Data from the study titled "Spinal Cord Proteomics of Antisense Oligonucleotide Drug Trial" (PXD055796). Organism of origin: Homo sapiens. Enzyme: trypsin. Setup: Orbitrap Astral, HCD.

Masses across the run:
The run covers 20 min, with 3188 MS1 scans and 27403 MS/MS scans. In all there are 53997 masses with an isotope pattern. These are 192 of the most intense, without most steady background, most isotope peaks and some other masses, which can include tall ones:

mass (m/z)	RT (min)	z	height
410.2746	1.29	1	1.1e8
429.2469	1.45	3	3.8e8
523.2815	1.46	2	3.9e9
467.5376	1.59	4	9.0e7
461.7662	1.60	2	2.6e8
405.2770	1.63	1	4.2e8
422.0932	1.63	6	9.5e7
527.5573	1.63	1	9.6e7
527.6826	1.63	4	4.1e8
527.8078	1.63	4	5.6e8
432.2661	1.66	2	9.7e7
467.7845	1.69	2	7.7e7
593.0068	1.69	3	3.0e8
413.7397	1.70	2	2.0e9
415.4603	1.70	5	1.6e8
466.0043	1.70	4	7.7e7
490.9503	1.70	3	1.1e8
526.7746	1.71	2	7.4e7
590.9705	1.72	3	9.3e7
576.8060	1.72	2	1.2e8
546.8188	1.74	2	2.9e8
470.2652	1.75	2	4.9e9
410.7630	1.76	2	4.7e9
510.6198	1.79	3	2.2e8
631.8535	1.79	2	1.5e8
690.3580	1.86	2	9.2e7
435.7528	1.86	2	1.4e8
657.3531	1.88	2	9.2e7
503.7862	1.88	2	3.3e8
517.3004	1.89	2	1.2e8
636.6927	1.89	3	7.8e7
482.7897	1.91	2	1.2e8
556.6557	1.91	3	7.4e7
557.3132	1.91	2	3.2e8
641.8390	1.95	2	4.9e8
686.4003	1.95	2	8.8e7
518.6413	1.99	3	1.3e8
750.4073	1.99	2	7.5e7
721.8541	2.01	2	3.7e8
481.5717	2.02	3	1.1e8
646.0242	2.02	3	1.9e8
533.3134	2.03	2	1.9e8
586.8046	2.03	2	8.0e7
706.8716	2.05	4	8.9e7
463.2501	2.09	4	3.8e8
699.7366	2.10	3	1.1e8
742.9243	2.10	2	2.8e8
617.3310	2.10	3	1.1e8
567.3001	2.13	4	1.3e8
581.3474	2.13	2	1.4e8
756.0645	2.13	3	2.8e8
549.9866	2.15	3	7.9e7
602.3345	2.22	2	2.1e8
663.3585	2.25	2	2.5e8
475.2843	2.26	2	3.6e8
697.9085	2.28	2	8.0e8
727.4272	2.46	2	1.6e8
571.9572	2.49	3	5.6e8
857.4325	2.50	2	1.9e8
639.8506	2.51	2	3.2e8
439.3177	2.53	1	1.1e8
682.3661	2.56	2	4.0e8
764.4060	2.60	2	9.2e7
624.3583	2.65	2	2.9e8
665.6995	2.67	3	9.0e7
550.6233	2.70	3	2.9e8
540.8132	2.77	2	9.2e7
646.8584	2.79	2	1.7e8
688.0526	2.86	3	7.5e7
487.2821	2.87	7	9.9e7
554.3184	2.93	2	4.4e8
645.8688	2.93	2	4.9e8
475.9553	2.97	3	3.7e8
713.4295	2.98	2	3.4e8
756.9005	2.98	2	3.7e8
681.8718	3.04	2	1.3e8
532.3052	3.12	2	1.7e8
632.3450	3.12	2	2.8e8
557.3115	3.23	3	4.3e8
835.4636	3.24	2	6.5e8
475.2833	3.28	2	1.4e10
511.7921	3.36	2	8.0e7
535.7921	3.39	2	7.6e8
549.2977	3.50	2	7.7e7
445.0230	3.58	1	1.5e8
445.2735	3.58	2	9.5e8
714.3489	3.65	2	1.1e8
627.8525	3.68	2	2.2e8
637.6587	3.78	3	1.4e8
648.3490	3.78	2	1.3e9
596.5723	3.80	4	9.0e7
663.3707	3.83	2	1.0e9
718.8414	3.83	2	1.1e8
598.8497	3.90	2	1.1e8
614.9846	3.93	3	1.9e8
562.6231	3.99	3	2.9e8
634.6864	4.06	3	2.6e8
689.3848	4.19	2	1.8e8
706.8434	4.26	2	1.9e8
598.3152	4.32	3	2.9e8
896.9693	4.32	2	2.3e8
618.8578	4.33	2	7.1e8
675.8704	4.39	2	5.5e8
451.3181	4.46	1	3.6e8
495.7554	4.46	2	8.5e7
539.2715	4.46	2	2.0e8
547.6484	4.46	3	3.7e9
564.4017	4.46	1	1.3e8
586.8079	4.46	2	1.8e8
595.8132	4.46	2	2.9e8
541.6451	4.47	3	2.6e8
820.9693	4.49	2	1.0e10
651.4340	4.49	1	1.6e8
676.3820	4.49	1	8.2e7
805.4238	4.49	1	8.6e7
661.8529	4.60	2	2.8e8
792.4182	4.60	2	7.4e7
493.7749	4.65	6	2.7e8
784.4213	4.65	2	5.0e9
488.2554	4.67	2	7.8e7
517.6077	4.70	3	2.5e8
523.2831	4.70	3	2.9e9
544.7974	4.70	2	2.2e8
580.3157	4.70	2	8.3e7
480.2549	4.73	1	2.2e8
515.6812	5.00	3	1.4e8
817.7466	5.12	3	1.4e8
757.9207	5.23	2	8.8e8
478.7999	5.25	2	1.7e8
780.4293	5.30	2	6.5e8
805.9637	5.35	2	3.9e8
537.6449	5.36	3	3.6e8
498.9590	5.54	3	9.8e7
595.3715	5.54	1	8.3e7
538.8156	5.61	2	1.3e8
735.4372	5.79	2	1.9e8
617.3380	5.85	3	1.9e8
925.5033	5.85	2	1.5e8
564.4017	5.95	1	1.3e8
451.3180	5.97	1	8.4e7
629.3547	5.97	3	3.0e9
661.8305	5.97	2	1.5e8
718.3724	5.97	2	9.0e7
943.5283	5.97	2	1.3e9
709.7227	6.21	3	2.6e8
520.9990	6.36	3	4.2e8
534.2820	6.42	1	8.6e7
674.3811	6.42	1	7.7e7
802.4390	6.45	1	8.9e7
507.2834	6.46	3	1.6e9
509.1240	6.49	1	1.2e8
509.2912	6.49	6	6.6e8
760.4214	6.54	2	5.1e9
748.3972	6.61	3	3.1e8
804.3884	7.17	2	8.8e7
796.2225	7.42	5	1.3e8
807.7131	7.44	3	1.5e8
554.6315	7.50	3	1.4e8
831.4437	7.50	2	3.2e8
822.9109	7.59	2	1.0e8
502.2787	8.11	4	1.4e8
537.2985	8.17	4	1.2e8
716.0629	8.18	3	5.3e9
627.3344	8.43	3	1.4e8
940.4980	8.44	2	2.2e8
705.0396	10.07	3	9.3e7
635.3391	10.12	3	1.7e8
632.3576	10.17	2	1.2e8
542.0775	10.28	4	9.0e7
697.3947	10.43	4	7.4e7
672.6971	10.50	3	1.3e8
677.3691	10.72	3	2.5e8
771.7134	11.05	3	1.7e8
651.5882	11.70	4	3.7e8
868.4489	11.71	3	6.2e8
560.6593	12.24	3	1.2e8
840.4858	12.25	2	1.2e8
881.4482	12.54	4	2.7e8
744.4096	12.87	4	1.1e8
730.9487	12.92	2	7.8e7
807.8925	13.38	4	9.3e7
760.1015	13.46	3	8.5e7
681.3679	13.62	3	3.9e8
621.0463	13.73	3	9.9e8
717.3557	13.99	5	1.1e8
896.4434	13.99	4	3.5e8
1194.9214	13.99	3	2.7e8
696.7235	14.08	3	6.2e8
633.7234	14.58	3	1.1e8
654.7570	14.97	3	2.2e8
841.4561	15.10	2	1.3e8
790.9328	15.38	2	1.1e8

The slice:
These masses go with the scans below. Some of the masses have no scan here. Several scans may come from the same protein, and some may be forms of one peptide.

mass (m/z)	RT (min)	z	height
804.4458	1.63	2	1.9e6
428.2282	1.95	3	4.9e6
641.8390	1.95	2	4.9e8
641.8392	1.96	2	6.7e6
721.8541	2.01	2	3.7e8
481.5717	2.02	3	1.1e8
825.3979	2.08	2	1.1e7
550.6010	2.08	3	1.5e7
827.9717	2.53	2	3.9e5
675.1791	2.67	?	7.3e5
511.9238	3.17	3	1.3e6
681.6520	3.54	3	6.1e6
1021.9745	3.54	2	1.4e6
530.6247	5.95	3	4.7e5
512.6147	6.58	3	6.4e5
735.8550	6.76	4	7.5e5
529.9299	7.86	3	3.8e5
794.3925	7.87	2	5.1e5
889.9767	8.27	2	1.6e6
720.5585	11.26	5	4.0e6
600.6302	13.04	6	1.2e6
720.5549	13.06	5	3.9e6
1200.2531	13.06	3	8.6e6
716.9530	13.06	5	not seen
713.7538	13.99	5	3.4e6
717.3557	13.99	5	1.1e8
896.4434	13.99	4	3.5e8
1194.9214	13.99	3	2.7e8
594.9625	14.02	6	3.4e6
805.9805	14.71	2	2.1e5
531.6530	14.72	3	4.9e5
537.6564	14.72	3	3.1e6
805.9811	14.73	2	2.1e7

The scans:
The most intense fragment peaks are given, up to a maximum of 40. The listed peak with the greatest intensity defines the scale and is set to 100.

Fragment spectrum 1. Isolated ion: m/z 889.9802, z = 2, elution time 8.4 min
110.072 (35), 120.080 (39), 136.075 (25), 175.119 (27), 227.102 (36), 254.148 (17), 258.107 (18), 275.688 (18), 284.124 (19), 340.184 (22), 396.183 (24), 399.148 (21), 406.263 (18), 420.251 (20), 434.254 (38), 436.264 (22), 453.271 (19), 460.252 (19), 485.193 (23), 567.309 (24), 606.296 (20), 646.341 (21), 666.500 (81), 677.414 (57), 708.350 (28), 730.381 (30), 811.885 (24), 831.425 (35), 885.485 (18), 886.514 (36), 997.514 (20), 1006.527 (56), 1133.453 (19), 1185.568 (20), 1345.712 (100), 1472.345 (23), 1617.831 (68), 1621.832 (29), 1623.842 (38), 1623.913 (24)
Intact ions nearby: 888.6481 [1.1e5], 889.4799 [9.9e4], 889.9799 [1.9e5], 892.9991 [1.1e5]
Proposed peptides:
* (tmtpro)-EPELLYQNIAER (90%)
Protein: SLIT and NTRK-like protein 2 (SLITRK2, Q9H156)
Annotated peaks:
m/z 136.075: Imm-Y
m/z 175.119: y1+
m/z 340.184: int(PEL)
m/z 406.263: a1+
m/z 434.254: b1+
m/z 453.271: int(PELL)
m/z 730.381: y6+
m/z 886.514: b5+
m/z 1006.527: y8+
m/z 1345.712: y11+

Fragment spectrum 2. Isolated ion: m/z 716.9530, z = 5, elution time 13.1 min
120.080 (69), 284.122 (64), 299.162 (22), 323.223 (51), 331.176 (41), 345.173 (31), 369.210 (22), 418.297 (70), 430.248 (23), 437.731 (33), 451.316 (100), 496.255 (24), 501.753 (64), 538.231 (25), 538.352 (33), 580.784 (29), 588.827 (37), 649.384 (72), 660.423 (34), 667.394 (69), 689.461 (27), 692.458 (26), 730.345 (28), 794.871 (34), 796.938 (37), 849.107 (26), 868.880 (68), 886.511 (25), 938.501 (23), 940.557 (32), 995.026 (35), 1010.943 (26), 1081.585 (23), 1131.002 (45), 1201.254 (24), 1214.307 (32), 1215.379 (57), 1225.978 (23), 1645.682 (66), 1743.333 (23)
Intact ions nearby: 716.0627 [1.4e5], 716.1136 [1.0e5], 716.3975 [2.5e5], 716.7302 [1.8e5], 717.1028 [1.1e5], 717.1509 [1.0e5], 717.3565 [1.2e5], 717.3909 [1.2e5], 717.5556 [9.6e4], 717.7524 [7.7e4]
Proposed peptides:
* (tmtpro)-SHC(cam)IAEVENDEM(ox)PADLPSLAAD(-h2o)FVESK(tmtpro) (30%)
Protein: Albumin (ALB, P02768), if the peptide is right
Annotated peaks:
m/z 120.080: Imm-F
m/z 284.122: int(PAD)
m/z 345.173: b3++
m/z 451.316: y1+
m/z 501.753: b6++
m/z 538.352: y2+
m/z 649.384: y3-H2O+
m/z 667.394: y3+
m/z 730.345: b10++
m/z 794.871: b11++
m/z 1081.585: y7+

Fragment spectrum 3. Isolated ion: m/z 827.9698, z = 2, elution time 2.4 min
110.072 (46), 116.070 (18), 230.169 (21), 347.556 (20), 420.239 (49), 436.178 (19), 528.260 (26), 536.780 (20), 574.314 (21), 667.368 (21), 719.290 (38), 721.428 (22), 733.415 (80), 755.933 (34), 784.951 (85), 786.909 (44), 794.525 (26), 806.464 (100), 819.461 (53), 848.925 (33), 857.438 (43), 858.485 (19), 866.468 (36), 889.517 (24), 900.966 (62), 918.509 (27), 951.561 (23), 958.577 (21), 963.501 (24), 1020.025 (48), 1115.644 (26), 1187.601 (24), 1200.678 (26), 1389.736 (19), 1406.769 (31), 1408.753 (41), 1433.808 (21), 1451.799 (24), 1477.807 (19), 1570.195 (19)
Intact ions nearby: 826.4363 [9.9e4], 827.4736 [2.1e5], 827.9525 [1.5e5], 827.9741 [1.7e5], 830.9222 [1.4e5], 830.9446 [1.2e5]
Proposed peptides: unidentified

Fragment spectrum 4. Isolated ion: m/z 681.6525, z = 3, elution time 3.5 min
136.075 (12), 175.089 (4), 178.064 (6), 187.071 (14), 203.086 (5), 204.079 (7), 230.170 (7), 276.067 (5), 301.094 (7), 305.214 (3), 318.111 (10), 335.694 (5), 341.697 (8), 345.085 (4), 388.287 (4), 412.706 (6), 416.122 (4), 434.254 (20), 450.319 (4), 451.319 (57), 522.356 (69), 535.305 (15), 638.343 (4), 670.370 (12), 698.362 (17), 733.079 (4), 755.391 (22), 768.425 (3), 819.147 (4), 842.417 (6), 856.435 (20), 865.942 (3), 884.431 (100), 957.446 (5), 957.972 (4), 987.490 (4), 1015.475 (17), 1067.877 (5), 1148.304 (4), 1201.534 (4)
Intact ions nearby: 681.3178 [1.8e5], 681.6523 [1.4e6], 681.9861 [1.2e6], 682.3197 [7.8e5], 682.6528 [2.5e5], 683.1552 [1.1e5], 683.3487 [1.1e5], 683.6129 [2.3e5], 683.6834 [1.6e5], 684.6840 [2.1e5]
Proposed peptides:
* (tmtpro)-ETYGEMADC(cam)C(cam)AK(tmtpro) (99%)
Protein: Albumin (ALB, P02768)
Annotated peaks:
m/z 136.075: Imm-Y
m/z 175.089: int(MA-CO)
m/z 187.071: int(GE)
m/z 203.086: int(MA)
m/z 276.067: int(DC(cam))
m/z 305.214: tag ion
m/z 318.111: int(GEM)
m/z 341.697: y3++
m/z 434.254: b1+
m/z 451.319: y1+
m/z 522.356: y2+
m/z 535.305: b2+
m/z 670.370: a3+
m/z 698.362: b3+
m/z 755.391: b4+
m/z 842.417: y4+
m/z 856.435: a5+
m/z 884.431: b5+
m/z 957.446: y5+
m/z 1015.475: b6+
m/z 1201.534: b8+

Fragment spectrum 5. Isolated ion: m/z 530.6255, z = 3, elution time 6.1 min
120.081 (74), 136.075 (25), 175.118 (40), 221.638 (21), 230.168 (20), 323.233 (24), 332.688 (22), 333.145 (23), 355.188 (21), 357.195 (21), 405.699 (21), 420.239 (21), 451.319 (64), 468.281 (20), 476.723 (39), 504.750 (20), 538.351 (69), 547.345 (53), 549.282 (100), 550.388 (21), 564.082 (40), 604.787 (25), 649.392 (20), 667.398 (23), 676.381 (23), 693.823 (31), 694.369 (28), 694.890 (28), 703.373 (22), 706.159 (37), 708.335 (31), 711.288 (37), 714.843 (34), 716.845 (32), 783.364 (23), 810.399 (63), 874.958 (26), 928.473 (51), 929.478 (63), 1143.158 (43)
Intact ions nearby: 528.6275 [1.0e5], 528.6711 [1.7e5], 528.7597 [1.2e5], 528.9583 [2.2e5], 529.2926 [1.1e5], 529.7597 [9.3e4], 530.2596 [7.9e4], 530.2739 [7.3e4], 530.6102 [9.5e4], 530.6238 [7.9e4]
Proposed peptides:
* (tmtpro)-N(deam)EFNLESK(tmtpro) (99%)
Protein: Ras-related protein Rab-11B (RAB11B, Q15907) (or a close relative)
Annotated peaks:
m/z 120.081: Imm-F
m/z 420.239: b1+
m/z 451.319: y1+
m/z 538.351: y2+
m/z 549.282: b2+
m/z 649.392: y3-H2O+
m/z 667.398: y3+
m/z 810.399: b4+

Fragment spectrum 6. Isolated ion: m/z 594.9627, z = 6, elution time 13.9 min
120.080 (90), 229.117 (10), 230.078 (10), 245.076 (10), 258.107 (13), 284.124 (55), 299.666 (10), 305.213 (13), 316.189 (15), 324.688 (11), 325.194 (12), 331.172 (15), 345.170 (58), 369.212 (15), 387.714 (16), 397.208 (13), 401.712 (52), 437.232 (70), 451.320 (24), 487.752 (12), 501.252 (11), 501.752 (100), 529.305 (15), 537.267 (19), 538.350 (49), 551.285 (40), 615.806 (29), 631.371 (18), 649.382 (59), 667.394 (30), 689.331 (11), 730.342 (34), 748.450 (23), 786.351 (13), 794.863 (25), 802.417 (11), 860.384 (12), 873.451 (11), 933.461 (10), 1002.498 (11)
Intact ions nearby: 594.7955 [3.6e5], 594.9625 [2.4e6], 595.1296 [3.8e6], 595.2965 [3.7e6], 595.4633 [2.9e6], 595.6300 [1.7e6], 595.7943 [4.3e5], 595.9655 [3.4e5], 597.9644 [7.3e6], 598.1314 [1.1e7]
Proposed peptides:
* (tmtpro)-SHC(cam)IAEVENDEMPADLPSLAADFVE(-h2o)SK(tmtpro) (85%)
Protein: Albumin (ALB, P02768)
Annotated peaks:
m/z 120.080: Imm-F
m/z 229.117: int(EV)
m/z 230.078: int(ND)
m/z 245.076: int(DE)
m/z 258.107: int(AAD)
m/z 284.124: int(PAD)
m/z 305.213: tag ion
m/z 316.189: y3-H2O++
m/z 325.194: y3++
m/z 345.170: b3++
m/z 369.212: int(PSLA)
m/z 397.208: int(PADL)
m/z 401.712: b4++
m/z 437.232: b5++
m/z 451.320: y1+
m/z 501.752: b6++
m/z 529.305: b2+
m/z 538.350: y2+
m/z 551.285: b7++
m/z 615.806: b8++
m/z 631.371: y3-H2O+
m/z 649.382: y3+
m/z 689.331: b3+
m/z 730.342: b10++
m/z 748.450: y4+
m/z 786.351: b11-NH3++
m/z 794.863: b11++
m/z 802.417: b4+
m/z 860.384: b12++
m/z 873.451: b5+
m/z 1002.498: b6+

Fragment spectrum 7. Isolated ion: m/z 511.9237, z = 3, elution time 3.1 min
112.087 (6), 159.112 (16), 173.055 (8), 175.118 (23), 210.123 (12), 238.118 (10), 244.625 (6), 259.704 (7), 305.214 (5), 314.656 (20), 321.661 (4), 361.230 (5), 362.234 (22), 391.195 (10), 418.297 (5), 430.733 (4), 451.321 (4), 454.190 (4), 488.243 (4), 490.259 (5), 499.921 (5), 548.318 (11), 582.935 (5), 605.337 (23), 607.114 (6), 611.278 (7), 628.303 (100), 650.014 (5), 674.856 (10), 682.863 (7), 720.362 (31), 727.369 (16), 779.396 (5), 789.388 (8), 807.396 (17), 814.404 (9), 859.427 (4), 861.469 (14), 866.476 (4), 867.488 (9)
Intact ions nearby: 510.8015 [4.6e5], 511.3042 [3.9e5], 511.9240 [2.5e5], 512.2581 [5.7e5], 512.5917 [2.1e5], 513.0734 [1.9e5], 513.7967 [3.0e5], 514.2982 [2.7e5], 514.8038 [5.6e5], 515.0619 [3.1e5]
Proposed peptides:
* (tmtpro)-GWGDSVGT(-h2o)PSER (85%)
Protein: Lysophosphatidylserine lipase ABHD12 (ABHD12, Q8N2K0)
Annotated peaks:
m/z 112.087: Imm-R-NH3
m/z 173.055: int(GD)
m/z 175.118: y1+
m/z 238.118: int(GT(-h2o)P)
m/z 244.625: y4++
m/z 305.214: tag ion
m/z 314.656: y6++
m/z 362.234: b1+
m/z 391.195: y3+
m/z 488.243: y4+
m/z 548.318: b2+
m/z 605.337: b3+
m/z 611.278: y6-NH3+
m/z 628.303: y6+
m/z 720.362: b4+
m/z 727.369: y7+
m/z 779.396: a5+
m/z 789.388: b5-H2O+
m/z 807.396: b5+
m/z 814.404: y8+

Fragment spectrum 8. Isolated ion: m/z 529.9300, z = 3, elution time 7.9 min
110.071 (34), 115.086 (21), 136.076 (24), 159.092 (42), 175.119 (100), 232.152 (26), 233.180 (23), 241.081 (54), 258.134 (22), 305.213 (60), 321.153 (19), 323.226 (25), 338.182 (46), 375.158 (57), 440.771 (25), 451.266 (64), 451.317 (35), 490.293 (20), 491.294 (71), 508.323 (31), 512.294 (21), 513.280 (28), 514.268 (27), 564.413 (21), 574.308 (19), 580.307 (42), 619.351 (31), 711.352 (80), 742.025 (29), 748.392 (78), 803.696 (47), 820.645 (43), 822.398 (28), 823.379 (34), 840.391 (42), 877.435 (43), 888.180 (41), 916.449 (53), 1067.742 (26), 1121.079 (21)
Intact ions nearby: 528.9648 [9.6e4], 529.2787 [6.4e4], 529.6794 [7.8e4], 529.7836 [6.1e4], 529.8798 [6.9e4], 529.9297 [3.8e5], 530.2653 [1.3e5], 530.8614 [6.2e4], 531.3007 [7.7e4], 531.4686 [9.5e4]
Proposed peptides:
* (tmtpro)-WQEEMELYR (99%)
Protein: Apolipoprotein A-I (APOA1, P02647)
Annotated peaks:
m/z 136.076: Imm-Y
m/z 159.092: Imm-W
m/z 175.119: y1+
m/z 305.213: tag ion
m/z 321.153: y2-NH3+
m/z 338.182: y2+
m/z 451.266: y3+
m/z 491.294: b1+
m/z 580.307: y4+
m/z 619.351: b2+
m/z 711.352: y5+
m/z 748.392: b3+
m/z 840.391: y6+
m/z 877.435: b4+

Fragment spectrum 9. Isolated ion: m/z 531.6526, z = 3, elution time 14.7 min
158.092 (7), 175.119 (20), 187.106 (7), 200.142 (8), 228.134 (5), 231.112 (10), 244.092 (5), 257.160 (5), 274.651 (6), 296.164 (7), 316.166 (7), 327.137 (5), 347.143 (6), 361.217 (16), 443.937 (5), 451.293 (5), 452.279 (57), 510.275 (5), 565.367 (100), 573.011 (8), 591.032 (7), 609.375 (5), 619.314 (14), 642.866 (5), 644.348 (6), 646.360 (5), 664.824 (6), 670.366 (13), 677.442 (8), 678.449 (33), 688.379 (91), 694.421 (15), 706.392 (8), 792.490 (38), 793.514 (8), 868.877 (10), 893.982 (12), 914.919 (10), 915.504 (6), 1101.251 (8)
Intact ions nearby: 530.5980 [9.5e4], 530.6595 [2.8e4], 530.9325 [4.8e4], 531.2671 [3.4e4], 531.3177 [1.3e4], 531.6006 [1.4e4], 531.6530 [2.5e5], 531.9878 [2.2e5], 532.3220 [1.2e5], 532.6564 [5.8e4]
Proposed peptides:
* (tmtpro)-FILNLPT(-h2o)FSVR (85%)
Protein: Proteasome subunit beta type-2 (PSMB2, P49721)
Annotated peaks:
m/z 158.092: y1-NH3+
m/z 175.119: y1+
m/z 187.106: int(SV)
m/z 228.134: int(LN)
m/z 231.112: int(T(-h2o)F)
m/z 257.160: y2-NH3+
m/z 296.164: y5++
m/z 361.217: y3+
m/z 452.279: b1+
m/z 565.367: b2+
m/z 670.366: y6-H2O+
m/z 678.449: b3+
m/z 688.379: y6+
m/z 792.490: b4+
m/z 915.504: y8+

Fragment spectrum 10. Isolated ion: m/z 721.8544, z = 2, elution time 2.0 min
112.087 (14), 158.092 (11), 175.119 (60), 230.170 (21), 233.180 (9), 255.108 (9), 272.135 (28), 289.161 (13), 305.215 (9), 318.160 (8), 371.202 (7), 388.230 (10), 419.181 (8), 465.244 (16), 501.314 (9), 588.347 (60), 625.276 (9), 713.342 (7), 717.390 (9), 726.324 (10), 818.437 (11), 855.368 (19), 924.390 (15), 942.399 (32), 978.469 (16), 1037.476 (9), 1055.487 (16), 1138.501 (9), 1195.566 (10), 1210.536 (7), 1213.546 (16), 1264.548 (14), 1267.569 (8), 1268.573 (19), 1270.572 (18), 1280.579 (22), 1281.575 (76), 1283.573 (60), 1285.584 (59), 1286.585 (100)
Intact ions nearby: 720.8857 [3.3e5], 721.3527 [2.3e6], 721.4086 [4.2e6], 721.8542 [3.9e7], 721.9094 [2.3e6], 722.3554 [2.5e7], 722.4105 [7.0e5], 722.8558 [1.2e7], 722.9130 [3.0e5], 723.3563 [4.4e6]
Proposed peptides:
* (tmtpro)-C(cam)C(cam)TESLVNR (99%)
Protein: Albumin (ALB, P02768)
Annotated peaks:
m/z 112.087: Imm-R-NH3
m/z 158.092: y1-NH3+
m/z 175.119: y1+
m/z 272.135: y2-NH3+
m/z 289.161: y2+
m/z 305.215: tag ion
m/z 371.202: y3-NH3+
m/z 388.230: y3+
m/z 465.244: b1+
m/z 501.314: y4+
m/z 588.347: y5+
m/z 625.276: b2+
m/z 713.342: precursor-NH3++
m/z 717.390: y6+
m/z 726.324: b3+
m/z 818.437: y7+
m/z 855.368: b4+
m/z 924.390: b5-H2O+
m/z 942.399: b5+
m/z 978.469: y8+
m/z 1037.476: b6-H2O+
m/z 1055.487: b6+

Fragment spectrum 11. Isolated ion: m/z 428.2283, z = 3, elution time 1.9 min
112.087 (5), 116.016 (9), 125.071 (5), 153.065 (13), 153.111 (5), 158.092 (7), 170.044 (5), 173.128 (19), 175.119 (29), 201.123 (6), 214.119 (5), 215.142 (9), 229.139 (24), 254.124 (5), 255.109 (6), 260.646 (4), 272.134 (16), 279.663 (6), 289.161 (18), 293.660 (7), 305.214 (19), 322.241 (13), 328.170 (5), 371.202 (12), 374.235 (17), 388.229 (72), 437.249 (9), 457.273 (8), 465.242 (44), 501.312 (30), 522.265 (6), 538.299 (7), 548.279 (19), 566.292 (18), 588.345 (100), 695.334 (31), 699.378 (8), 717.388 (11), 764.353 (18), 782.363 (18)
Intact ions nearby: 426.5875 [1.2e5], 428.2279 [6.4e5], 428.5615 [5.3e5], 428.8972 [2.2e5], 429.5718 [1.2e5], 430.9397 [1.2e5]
Compared with scan 10, the neutral mass is about 160.03 Da lighter. Shared peaks include that scan's b1+, y1+, y2+, y3+, y4+, y5+ and y6+. Moved by the same mass: that scan's b3+ to 566.292 (b2+ here), b4+ to 695.334 (b3+ here), b5+ to 782.363 (b4+ here).
Proposed peptides:
* (tmtpro)-C(cam)TESLVNR (99%)
Protein: Albumin (ALB, P02768)
Annotated peaks:
m/z 112.087: Imm-R-NH3
m/z 158.092: y1-NH3+
m/z 173.128: int(SL-CO)
m/z 175.119: y1+
m/z 201.123: int(SL)
m/z 214.119: int(VN)
m/z 272.134: y2-NH3+
m/z 289.161: y2+
m/z 305.214: tag ion
m/z 371.202: y3-NH3+
m/z 388.229: y3+
m/z 437.249: a1+
m/z 465.242: b1+
m/z 501.312: y4+
m/z 538.299: a2+
m/z 548.279: b2-H2O+
m/z 566.292: b2+
m/z 588.345: y5+
m/z 695.334: b3+
m/z 699.378: y6-H2O+
m/z 717.388: y6+
m/z 764.353: b4-H2O+
m/z 782.363: b4+

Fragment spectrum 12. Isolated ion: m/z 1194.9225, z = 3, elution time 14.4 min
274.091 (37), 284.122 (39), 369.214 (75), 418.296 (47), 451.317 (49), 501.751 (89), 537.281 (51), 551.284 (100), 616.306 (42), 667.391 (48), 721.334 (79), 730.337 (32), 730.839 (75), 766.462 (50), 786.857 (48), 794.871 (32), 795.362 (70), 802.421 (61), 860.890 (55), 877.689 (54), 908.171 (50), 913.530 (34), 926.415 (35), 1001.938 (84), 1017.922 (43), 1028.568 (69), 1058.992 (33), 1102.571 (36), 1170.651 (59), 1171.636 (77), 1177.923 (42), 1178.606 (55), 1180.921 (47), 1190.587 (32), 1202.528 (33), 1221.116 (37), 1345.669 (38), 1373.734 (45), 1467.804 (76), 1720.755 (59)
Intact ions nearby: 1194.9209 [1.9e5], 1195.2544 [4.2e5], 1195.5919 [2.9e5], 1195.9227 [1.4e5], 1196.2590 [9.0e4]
Compared with scan 6, this peptide measures about 18.01 Da heavier. Recurring here: that scan's b4+, b6++, b7++, b10++, b11++ and y1+. Shifted by that mass: scan 6's y3+ to 667.391, y4+ to 766.462.
Proposed peptides:
* (tmtpro)-SHC(cam)IAEVENDEMPADLPSLAADFVESK(tmtpro) (99%)
Protein: Albumin (ALB, P02768)
Annotated peaks:
m/z 284.122: int(PAD)
m/z 369.214: int(PSLA)
m/z 451.317: y1+
m/z 501.751: b6++
m/z 551.284: b7++
m/z 667.391: y3+
m/z 721.334: b10-H2O++
m/z 730.337: b10++
m/z 766.462: y4+
m/z 794.871: b11++
m/z 802.421: b4+
m/z 913.530: y5+
m/z 1001.938: b15++
m/z 1028.568: y6+
m/z 1170.651: y8+
m/z 1467.804: y11+

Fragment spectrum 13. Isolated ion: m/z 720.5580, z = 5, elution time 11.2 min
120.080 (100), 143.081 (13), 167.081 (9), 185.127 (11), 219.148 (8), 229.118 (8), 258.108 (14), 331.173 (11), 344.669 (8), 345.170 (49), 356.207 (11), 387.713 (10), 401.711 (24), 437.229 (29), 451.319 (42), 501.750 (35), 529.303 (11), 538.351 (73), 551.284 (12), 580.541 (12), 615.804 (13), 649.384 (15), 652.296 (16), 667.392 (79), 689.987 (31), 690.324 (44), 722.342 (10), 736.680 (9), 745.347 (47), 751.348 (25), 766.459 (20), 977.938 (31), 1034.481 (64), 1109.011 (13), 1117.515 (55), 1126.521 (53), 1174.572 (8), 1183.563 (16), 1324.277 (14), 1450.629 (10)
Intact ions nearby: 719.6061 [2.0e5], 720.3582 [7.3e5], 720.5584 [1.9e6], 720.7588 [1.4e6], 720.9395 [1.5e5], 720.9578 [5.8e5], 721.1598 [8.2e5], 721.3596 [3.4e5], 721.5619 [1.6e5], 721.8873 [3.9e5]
Against scan 12, the neutral mass is about 16.01 Da heavier. The peaks in common include scan 12's b6++, b7++, y1+, y3+ and y4+.
Proposed peptides:
* (tmtpro)-SHC(cam)IAEVENDEM(ox)PADLPSLAADFVESK(tmtpro) (90%)
Protein: Albumin (ALB, P02768)
Annotated peaks:
m/z 120.080: Imm-F
m/z 143.081: int(AA)
m/z 185.127: int(IA)
m/z 229.118: int(EV)
m/z 258.108: int(AAD)
m/z 345.170: b3++
m/z 401.711: b4++
m/z 437.229: b5++
m/z 451.319: y1+
m/z 501.750: b6++
m/z 529.303: b2+
m/z 538.351: y2+
m/z 551.284: b7++
m/z 615.804: b8++
m/z 649.384: y3-H2O+
m/z 667.392: y3+
m/z 766.459: y4+

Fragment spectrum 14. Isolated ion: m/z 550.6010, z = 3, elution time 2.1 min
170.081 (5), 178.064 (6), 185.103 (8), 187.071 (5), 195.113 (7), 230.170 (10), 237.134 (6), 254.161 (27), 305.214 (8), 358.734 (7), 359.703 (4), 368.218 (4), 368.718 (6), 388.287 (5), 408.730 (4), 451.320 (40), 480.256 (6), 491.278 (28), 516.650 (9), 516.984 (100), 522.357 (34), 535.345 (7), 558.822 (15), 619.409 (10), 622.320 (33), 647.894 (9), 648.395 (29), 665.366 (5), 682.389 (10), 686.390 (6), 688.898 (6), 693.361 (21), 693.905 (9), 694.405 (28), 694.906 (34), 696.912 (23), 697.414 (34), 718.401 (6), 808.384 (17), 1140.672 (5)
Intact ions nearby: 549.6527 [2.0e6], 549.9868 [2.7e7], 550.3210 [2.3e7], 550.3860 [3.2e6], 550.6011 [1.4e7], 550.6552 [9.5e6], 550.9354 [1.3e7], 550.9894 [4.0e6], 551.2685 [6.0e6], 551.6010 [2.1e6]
Relative to scan 4, this peptide measures about 393.15 Da lighter. The peaks in common include scan 4's y1+ and y2+. Shifted by that mass: scan 4's b5+ to 491.278 (b2+ here), b6+ to 622.320 (b3+ here), b8+ to 808.384 (b5+ here).
Proposed peptides:
* (tmtpro)-GEMADC(cam)C(cam)AK(tmtpro) (99%)
Protein: Albumin (ALB, P02768)
Annotated peaks:
m/z 305.214: tag ion
m/z 451.320: y1+
m/z 491.278: b2+
m/z 522.357: y2+
m/z 622.320: b3+
m/z 665.366: y3-NH3+
m/z 682.389: y3+
m/z 693.361: b4+
m/z 808.384: b5+

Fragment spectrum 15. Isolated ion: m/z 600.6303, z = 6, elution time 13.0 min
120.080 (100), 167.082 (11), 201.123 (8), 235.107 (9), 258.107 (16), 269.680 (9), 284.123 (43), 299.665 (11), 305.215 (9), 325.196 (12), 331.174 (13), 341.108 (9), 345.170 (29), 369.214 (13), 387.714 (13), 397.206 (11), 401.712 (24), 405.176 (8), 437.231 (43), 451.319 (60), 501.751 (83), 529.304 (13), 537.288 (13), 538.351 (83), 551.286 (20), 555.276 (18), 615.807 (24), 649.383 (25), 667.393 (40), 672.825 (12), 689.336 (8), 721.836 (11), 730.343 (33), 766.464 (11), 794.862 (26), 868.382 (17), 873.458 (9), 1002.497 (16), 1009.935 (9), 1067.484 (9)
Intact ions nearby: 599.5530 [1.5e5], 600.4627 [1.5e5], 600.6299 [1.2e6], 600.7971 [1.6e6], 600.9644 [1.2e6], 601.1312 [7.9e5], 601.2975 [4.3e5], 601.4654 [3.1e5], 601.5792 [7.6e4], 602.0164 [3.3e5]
Same neutral mass as scan 13, at another charge, but 2 min later. Recurring here: that scan's b5++, b6++, b7++, b8++, y1+, y2+, y3+ and y4+.
Proposed peptides:
* (tmtpro)-SHC(cam)IAEVENDEM(ox)PADLPSLAADFVESK(tmtpro) (99%)
Protein: Albumin (ALB, P02768)
Annotated peaks:
m/z 120.080: Imm-F
m/z 201.123: int(SL)
m/z 258.107: int(AAD)
m/z 269.680: y2++
m/z 284.123: int(PAD)
m/z 305.215: tag ion
m/z 325.196: y3-H2O++
m/z 345.170: b3++
m/z 369.214: int(PSLA)
m/z 397.206: int(PADL)
m/z 401.712: b4++
m/z 405.176: int(AADF)
m/z 437.231: b5++
m/z 451.319: y1+
m/z 501.751: b6++
m/z 529.304: b2+
m/z 538.351: y2+
m/z 551.286: b7++
m/z 555.276: int(PSLAAD)
m/z 615.807: b8++
m/z 649.383: y3-H2O+
m/z 667.393: y3+
m/z 672.825: b9++
m/z 689.336: b3+
m/z 730.343: b10++
m/z 766.464: y4+
m/z 794.862: b11++
m/z 868.382: b12++
m/z 873.458: b5+
m/z 1002.497: b6+
m/z 1009.935: b15++

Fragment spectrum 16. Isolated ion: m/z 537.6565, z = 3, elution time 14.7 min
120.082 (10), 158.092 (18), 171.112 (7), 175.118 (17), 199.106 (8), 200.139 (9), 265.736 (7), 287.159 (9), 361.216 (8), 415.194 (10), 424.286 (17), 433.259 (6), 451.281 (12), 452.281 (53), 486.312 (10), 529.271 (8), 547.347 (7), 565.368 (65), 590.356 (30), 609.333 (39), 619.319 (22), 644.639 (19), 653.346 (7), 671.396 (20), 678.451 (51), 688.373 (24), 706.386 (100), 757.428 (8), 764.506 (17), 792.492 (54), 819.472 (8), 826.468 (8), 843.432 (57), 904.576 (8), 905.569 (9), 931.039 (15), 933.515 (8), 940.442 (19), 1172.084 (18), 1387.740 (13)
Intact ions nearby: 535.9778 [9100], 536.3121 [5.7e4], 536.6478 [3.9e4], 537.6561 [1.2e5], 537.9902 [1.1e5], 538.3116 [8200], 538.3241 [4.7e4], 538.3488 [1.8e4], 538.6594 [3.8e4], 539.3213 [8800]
Against scan 9, this peptide measures about 18.01 Da heavier. Recurring here: scan 9's b1+, b2+, b3+, b4+, y1+ and y3+. Moved by the same mass: that scan's y6+ to 706.386, y8+ to 933.515.
Proposed peptides:
* (tmtpro)-FILNLPTFSVR (99%)
Protein: Proteasome subunit beta type-2 (PSMB2, P49721)
Annotated peaks:
m/z 120.082: Imm-F
m/z 158.092: y1-NH3+
m/z 171.112: int(PT-CO)
m/z 175.118: y1+
m/z 199.106: int(PT)
m/z 361.216: y3+
m/z 424.286: a1+
m/z 452.281: b1+
m/z 547.347: b2-H2O+
m/z 565.368: b2+
m/z 609.333: y5+
m/z 678.451: b3+
m/z 688.373: y6-H2O+
m/z 706.386: y6+
m/z 792.492: b4+
m/z 819.472: y7+
m/z 905.569: b5+
m/z 933.515: y8+

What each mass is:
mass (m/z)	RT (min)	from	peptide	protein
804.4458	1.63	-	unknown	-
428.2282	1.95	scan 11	(tmtpro)-C(cam)TESLVNR	ALB
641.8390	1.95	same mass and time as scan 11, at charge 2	(tmtpro)-C(cam)TESLVNR	ALB
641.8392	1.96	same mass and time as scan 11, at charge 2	(tmtpro)-C(cam)TESLVNR	ALB
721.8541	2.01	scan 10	(tmtpro)-C(cam)C(cam)TESLVNR	ALB
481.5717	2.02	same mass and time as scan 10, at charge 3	(tmtpro)-C(cam)C(cam)TESLVNR	ALB
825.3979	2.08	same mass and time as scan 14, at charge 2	(tmtpro)-GEMADC(cam)C(cam)AK(tmtpro)	ALB
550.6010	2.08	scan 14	(tmtpro)-GEMADC(cam)C(cam)AK(tmtpro)	ALB
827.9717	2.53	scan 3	unknown	-
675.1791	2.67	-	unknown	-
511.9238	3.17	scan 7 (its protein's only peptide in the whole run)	(tmtpro)-GWGDSVGT(-h2o)PSER	ABHD12 (rests on one peptide)
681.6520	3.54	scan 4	(tmtpro)-ETYGEMADC(cam)C(cam)AK(tmtpro)	ALB
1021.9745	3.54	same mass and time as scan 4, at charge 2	(tmtpro)-ETYGEMADC(cam)C(cam)AK(tmtpro)	ALB
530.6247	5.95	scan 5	(tmtpro)-N(deam)EFNLESK(tmtpro)	RAB11B (or a close relative)
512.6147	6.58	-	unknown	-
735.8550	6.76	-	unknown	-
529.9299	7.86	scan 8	(tmtpro)-WQEEMELYR	APOA1
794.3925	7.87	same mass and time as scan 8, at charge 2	(tmtpro)-WQEEMELYR	APOA1
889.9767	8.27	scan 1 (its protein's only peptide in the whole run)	(tmtpro)-EPELLYQNIAER	SLITRK2 (rests on one peptide)
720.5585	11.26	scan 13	(tmtpro)-SHC(cam)IAEVENDEM(ox)PADLPSLAADFVESK(tmtpro)	ALB
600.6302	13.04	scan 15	(tmtpro)-SHC(cam)IAEVENDEM(ox)PADLPSLAADFVESK(tmtpro)	ALB
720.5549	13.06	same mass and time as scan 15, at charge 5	(tmtpro)-SHC(cam)IAEVENDEM(ox)PADLPSLAADFVESK(tmtpro)	ALB
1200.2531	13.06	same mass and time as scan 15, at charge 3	(tmtpro)-SHC(cam)IAEVENDEM(ox)PADLPSLAADFVESK(tmtpro)	ALB
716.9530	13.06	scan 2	(tmtpro)-SHC(cam)IAEVENDEM(ox)PADLPSLAAD(-h2o)FVESK(tmtpro) (only a guess)	ALB, if the peptide is right
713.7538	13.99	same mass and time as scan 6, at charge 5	(tmtpro)-SHC(cam)IAEVENDEMPADLPSLAADFVE(-h2o)SK(tmtpro)	ALB
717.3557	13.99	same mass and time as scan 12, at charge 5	(tmtpro)-SHC(cam)IAEVENDEMPADLPSLAADFVESK(tmtpro)	ALB
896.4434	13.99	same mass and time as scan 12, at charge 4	(tmtpro)-SHC(cam)IAEVENDEMPADLPSLAADFVESK(tmtpro)	ALB
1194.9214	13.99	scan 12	(tmtpro)-SHC(cam)IAEVENDEMPADLPSLAADFVESK(tmtpro)	ALB
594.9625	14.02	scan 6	(tmtpro)-SHC(cam)IAEVENDEMPADLPSLAADFVE(-h2o)SK(tmtpro)	ALB
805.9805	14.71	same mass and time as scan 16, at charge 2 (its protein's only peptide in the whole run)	(tmtpro)-FILNLPTFSVR	PSMB2 (rests on one peptide)
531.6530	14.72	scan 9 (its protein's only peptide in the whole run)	(tmtpro)-FILNLPT(-h2o)FSVR	PSMB2 (rests on one peptide)
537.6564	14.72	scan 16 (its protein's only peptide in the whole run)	(tmtpro)-FILNLPTFSVR	PSMB2 (rests on one peptide)
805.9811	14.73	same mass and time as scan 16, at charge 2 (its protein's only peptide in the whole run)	(tmtpro)-FILNLPTFSVR	PSMB2 (rests on one peptide)

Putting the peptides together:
- Scans 4, 6, 10, 11, 12, 13, 14 and 15: 5 peptides of Albumin (ALB, P02768). These scans cover residues 106-117, 311-337 and 500-508 of its 609 residues. Scan 2 may belong here too.